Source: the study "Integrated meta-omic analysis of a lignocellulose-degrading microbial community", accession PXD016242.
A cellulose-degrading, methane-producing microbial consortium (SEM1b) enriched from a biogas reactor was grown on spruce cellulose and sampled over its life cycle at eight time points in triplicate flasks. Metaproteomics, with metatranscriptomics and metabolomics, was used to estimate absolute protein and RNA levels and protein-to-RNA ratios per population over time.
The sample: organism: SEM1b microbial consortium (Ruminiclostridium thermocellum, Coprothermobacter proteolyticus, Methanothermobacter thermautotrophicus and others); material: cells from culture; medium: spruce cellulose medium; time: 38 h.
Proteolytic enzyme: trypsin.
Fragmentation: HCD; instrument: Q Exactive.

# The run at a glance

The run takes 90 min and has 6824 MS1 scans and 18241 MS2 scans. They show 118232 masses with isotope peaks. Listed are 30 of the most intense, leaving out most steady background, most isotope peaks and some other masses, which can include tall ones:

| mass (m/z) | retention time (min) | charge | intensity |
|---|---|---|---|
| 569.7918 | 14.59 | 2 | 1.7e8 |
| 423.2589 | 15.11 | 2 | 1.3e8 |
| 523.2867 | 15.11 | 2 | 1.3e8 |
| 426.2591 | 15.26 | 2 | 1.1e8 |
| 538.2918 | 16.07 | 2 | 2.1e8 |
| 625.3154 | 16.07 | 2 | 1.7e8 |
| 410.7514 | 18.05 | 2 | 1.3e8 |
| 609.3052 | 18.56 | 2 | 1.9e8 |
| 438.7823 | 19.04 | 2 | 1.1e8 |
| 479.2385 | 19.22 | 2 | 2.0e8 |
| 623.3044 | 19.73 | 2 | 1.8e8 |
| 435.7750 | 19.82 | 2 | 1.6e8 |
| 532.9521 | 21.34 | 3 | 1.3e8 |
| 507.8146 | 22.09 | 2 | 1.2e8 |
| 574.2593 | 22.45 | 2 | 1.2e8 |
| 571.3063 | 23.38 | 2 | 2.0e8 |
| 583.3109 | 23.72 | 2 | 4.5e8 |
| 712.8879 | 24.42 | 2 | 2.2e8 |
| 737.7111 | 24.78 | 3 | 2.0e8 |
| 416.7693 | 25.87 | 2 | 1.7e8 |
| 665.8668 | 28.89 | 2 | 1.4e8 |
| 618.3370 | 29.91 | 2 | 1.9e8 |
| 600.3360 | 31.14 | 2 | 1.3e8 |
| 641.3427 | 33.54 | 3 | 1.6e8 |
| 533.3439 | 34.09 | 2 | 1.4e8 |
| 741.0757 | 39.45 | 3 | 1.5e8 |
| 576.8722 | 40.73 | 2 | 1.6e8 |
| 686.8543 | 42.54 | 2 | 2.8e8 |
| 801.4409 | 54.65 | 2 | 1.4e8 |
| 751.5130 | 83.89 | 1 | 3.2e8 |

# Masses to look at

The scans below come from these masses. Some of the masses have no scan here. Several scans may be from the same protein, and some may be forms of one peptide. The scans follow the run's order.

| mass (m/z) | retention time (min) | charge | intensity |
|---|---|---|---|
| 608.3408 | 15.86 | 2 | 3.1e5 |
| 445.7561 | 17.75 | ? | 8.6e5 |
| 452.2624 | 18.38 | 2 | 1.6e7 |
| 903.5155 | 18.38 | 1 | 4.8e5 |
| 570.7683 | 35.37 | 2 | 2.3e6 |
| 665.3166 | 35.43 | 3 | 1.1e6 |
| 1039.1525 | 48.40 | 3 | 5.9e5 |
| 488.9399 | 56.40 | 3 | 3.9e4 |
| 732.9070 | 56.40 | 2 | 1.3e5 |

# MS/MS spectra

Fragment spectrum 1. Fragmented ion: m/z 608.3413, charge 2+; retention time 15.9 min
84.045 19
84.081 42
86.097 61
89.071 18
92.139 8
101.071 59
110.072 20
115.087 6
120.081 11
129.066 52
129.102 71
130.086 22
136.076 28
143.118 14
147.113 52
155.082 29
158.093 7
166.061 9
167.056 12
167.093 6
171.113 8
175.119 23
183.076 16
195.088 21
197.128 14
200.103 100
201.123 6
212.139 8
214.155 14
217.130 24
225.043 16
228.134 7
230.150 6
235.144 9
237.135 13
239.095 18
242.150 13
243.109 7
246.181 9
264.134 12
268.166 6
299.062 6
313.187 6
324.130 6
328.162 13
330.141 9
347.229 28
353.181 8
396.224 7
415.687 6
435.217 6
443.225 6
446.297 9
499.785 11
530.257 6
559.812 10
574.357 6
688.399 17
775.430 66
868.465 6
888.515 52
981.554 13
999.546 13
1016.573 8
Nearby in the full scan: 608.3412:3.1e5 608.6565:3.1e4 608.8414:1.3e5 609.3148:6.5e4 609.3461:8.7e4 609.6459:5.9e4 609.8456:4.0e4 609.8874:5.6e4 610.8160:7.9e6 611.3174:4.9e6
Identified fragments: 147.113 (y1); 246.181 (y2); 347.229 (y3); 446.297 (y4); 574.357 (y5); 688.399 (y6); 775.430 (y7); 888.515 (y8); 1016.573 (y9); 129.066 (b2); 200.103 (b3); 328.162 (b4); 129.102 (y1-H2O); 130.086 (y1-NH3); 999.546 (y9-NH3); 499.785 (y9-H2O²⁺); 101.071 (a2); 201.123 (int. LS); 214.155 (int. QL-CO); 228.134 (int. QV); 242.150 (int. QL); 243.109 (int. NQ); 313.187 (int. AQL); 330.141 (int. SNQ); 443.225 (int. QLSN); 84.045 (imm(Q-NH3)); 84.081 (imm(K-NH3)); 86.097 (imm(L/I))
Plausible peptides:
#1 GAAQLSNQVTVK | 0.99
From: Tetratricopeptide TPR_1 repeat-containing protein (Cthe_1383, A3DF86, Acetivibrio thermocellus)

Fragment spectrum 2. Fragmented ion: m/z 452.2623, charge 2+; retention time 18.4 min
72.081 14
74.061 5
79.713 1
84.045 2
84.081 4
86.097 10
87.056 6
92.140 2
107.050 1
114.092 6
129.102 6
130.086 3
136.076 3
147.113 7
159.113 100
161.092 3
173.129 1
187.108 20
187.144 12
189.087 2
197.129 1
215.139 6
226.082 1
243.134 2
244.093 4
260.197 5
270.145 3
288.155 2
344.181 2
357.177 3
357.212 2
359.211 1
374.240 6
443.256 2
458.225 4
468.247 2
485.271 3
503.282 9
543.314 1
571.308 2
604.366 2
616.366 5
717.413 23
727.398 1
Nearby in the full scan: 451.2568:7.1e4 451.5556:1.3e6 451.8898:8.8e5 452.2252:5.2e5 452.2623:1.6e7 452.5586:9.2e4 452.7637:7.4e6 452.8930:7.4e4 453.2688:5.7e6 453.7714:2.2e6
Identified fragments: 147.113 (y1); 260.197 (y2); 374.240 (y3); 503.282 (y4); 616.366 (y5); 717.413 (y6); 359.211 (y6²⁺); 187.108 (b2); 288.155 (b3); 129.102 (y1-H2O); 130.086 (y1-NH3); 357.212 (y3-NH3); 485.271 (y4-H2O); 270.145 (b3-H2O); 159.113 (a2); 443.256 (precursor-H2O²⁺); 187.144 (int. TI-CO); 197.129 (int. TI-H2O); 215.139 (int. TI); 226.082 (int. EN-H2O); 243.134 (int. IE); 244.093 (int. EN); 344.181 (int. TIE); 357.177 (int. IEN); 458.225 (int. TIEN); 72.081 (imm(V)); 74.061 (imm(T)); 84.045 (imm(E-H2O)); 84.081 (imm(K-NH3)); 86.097 (imm(L/I)); 87.056 (imm(N))
Plausible peptides:
#1 SVTIENLK | 0.98
From: Thioredoxin reductase (Cthe_1946, A3DGT5, Acetivibrio thermocellus)

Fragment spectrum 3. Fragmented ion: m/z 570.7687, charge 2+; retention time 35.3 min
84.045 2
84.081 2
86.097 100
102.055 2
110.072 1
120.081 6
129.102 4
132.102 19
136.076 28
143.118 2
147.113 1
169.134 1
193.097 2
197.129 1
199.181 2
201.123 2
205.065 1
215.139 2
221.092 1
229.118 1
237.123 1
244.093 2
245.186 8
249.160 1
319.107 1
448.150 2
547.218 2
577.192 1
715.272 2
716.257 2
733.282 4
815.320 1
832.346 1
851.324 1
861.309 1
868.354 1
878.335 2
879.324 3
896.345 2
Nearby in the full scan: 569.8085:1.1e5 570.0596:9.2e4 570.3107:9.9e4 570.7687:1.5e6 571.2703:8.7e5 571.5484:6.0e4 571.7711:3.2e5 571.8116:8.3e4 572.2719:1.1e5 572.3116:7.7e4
Identified fragments: 132.102 (y1); 245.186 (y2); 547.218 (b5); 733.282 (b7); 896.345 (b8); 715.272 (b7-H2O); 716.257 (b7-NH3); 832.346 (b8-CH4SO); 878.335 (b8-H2O); 879.324 (b8-NH3); 129.102 (a2); 868.354 (a8); 193.097 (int. GY-CO); 205.065 (int. GM[Oxidation]); 221.092 (int. GY); 244.093 (int. NE); 319.107 (int. GM[Oxidation]N); 448.150 (int. GM[Oxidation]NE); 84.045 (imm(E-H2O)); 86.097 (imm(L/I)); 102.055 (imm(E)); 136.076 (imm(Y))
Plausible peptides:
#1 VGM[Oxidation]NEEGYIL | 0.65
From: Thioredoxin reductase (Cthe_1946, A3DGT5, Acetivibrio thermocellus), if the peptide is right

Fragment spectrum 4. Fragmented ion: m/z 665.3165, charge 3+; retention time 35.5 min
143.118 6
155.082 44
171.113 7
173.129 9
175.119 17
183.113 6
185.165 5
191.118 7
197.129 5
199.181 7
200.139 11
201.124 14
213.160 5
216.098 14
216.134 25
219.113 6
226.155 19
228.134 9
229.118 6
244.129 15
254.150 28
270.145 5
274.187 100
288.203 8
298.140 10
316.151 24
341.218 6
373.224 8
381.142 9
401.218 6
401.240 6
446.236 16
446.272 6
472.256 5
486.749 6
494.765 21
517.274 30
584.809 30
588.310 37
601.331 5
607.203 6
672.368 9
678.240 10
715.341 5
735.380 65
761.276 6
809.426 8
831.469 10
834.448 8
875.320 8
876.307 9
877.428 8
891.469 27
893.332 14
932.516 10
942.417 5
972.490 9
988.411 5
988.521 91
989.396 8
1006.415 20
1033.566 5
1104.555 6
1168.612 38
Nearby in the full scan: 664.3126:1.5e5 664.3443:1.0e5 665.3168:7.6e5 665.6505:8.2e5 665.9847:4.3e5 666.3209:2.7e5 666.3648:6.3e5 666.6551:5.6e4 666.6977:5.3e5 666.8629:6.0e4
Identified fragments: 175.119 (y1); 274.187 (y2); 446.236 (y4); 517.274 (y5); 588.310 (y6); 735.380 (y7); 834.448 (y8); 891.469 (y9); 988.521 (y10); 494.765 (y10²⁺); 216.098 (b2); 607.203 (b5); 678.240 (b6); 893.332 (b8); 1006.415 (b9); 761.276 (b7-H2O); 875.320 (b8-H2O); 876.307 (b8-NH3); 942.417 (b9-CH4SO); 988.411 (b9-H2O); 989.396 (b9-NH3); 155.082 (int. PG); 191.118 (int. FA-CO); 200.139 (int. NI-CO); 219.113 (int. FA); 228.134 (int. NI); 254.150 (int. PGV); 401.218 (int. PGVF); 472.256 (int. PGVFA)
Plausible peptides:
#1 TNEDM[Oxidation]ATNIPGVFAAGDVR | 0.99
From: Thioredoxin reductase (Cthe_1946, A3DGT5, Acetivibrio thermocellus)

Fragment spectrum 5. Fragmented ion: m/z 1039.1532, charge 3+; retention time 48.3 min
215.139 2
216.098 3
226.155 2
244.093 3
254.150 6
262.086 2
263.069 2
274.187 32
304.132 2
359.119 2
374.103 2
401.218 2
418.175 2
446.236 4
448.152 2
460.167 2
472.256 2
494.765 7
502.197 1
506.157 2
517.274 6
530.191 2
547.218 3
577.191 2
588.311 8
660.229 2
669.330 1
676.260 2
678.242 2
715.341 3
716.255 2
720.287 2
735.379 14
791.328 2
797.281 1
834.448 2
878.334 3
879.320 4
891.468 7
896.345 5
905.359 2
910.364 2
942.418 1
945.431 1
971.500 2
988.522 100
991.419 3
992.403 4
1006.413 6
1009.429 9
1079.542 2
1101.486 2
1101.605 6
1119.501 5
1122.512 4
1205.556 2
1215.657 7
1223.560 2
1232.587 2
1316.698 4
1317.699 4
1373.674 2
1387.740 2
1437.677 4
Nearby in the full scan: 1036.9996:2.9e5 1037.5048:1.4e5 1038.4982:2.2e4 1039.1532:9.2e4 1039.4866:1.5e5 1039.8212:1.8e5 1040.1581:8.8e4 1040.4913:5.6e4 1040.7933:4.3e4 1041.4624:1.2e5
Compared with scan 4, this peptide measures about 1121.51 Da heavier. The peaks in common include that scan's y4, y5, y6, y7, y8, y9, y10 and y10²⁺.
Identified fragments: 274.187 (y2); 446.236 (y4); 517.274 (y5); 588.311 (y6); 735.379 (y7); 834.448 (y8); 891.468 (y9); 988.522 (y10); 494.765 (y10²⁺); 1101.605 (y11); 1215.657 (y12); 1316.698 (y13); 1387.740 (y14); 304.132 (b3); 418.175 (b4); 547.218 (b5); 676.260 (b6); 896.345 (b8); 1009.429 (b9); 1122.512 (b10); 1223.560 (b11); 971.500 (y10-NH3); 530.191 (b5-NH3); 716.255 (b7-NH3); 878.334 (b8-H2O); 879.320 (b8-NH3); 945.431 (b9-CH4SO); 991.419 (b9-H2O); 992.403 (b9-NH3); 1205.556 (b11-H2O); 215.139 (int. LT); 216.098 (int. TN); 244.093 (int. NE); 254.150 (int. PGV); 262.086 (int. M[Oxidation]N); 263.069 (int. DM[Oxidation]); 359.119 (int. NED); 401.218 (int. PGVF); 448.152 (int. GM[Oxidation]NE); 460.167 (int. TNED); 472.256 (int. PGVFA); 506.157 (int. NEDM[Oxidation]); 1317.699 (y13 iso1)
Plausible peptides:
#1 VGM[Oxidation]NEEGYILTNEDM[Oxidation]ATNIPGVFAAGDVR | 0.99
From: Thioredoxin reductase (Cthe_1946, A3DGT5, Acetivibrio thermocellus)

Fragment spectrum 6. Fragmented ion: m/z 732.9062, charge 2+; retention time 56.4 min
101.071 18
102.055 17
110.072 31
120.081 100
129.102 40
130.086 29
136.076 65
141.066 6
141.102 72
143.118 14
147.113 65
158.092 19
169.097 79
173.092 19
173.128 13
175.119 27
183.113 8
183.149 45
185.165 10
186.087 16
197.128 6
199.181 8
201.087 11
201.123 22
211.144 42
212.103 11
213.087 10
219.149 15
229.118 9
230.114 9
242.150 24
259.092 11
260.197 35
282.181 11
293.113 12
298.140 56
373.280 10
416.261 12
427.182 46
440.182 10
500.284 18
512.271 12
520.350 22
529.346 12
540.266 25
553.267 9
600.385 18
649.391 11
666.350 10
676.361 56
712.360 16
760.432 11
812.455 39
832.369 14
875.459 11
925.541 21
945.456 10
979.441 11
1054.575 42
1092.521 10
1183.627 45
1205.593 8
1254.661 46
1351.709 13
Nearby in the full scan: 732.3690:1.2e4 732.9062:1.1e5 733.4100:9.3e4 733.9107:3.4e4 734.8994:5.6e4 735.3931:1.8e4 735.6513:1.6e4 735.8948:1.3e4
Identified fragments: 147.113 (y1); 260.197 (y2); 373.280 (y3); 520.350 (y4); 649.391 (y5); 812.455 (y6); 925.541 (y7); 1054.575 (y8); 1183.627 (y9); 1254.661 (y10); 1351.709 (y11); 676.361 (y11²⁺); 211.144 (b2); 282.181 (b3); 540.266 (b5); 945.456 (b8); 1092.521 (b9); 129.102 (y1-H2O); 130.086 (y1-NH3); 183.149 (a2); 512.271 (a5); 141.102 (int. PA-CO); 169.097 (int. PA); 173.092 (int. AE-CO); 201.087 (int. AE); 259.092 (int. EE); 293.113 (int. YE); 298.140 (int. PAE); 427.182 (int. PAEE); 440.182 (int. YEF); 553.267 (int. IYEF); 102.055 (imm(E)); 120.081 (imm(F)); 136.076 (imm(Y))
Plausible peptides:
#1 IPAEEIYEFLLK | 0.99
From: Glutamate--tRNA ligase (gltX, A3DD54, Acetivibrio thermocellus)

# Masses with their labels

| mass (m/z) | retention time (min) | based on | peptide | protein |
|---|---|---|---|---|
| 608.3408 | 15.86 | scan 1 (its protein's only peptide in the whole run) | GAAQLSNQVTVK | Tetratricopeptide TPR_1 repeat-containing protein (A3DF86) (rests on one peptide) |
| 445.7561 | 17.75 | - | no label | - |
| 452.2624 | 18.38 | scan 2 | SVTIENLK | Thioredoxin reductase (A3DGT5) |
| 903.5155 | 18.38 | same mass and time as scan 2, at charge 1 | SVTIENLK | Thioredoxin reductase (A3DGT5) |
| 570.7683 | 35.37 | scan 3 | VGM[Oxidation]NEEGYIL (uncertain) | Thioredoxin reductase (A3DGT5), if the peptide is right |
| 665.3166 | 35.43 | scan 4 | TNEDM[Oxidation]ATNIPGVFAAGDVR | Thioredoxin reductase (A3DGT5) |
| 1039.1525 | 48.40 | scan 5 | VGM[Oxidation]NEEGYILTNEDM[Oxidation]ATNIPGVFAAGDVR | Thioredoxin reductase (A3DGT5) |
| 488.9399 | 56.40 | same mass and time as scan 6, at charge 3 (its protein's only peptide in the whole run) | IPAEEIYEFLLK | gltX (rests on one peptide) |
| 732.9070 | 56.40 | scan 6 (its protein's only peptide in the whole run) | IPAEEIYEFLLK | gltX (rests on one peptide) |

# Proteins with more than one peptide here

- Scans 2, 4 and 5: 3 peptides of Thioredoxin reductase (Cthe_1946, A3DGT5, Acetivibrio thermocellus). These scans cover residues 333-340 and 369-397 of its 427 residues. Scan 3 may belong here too.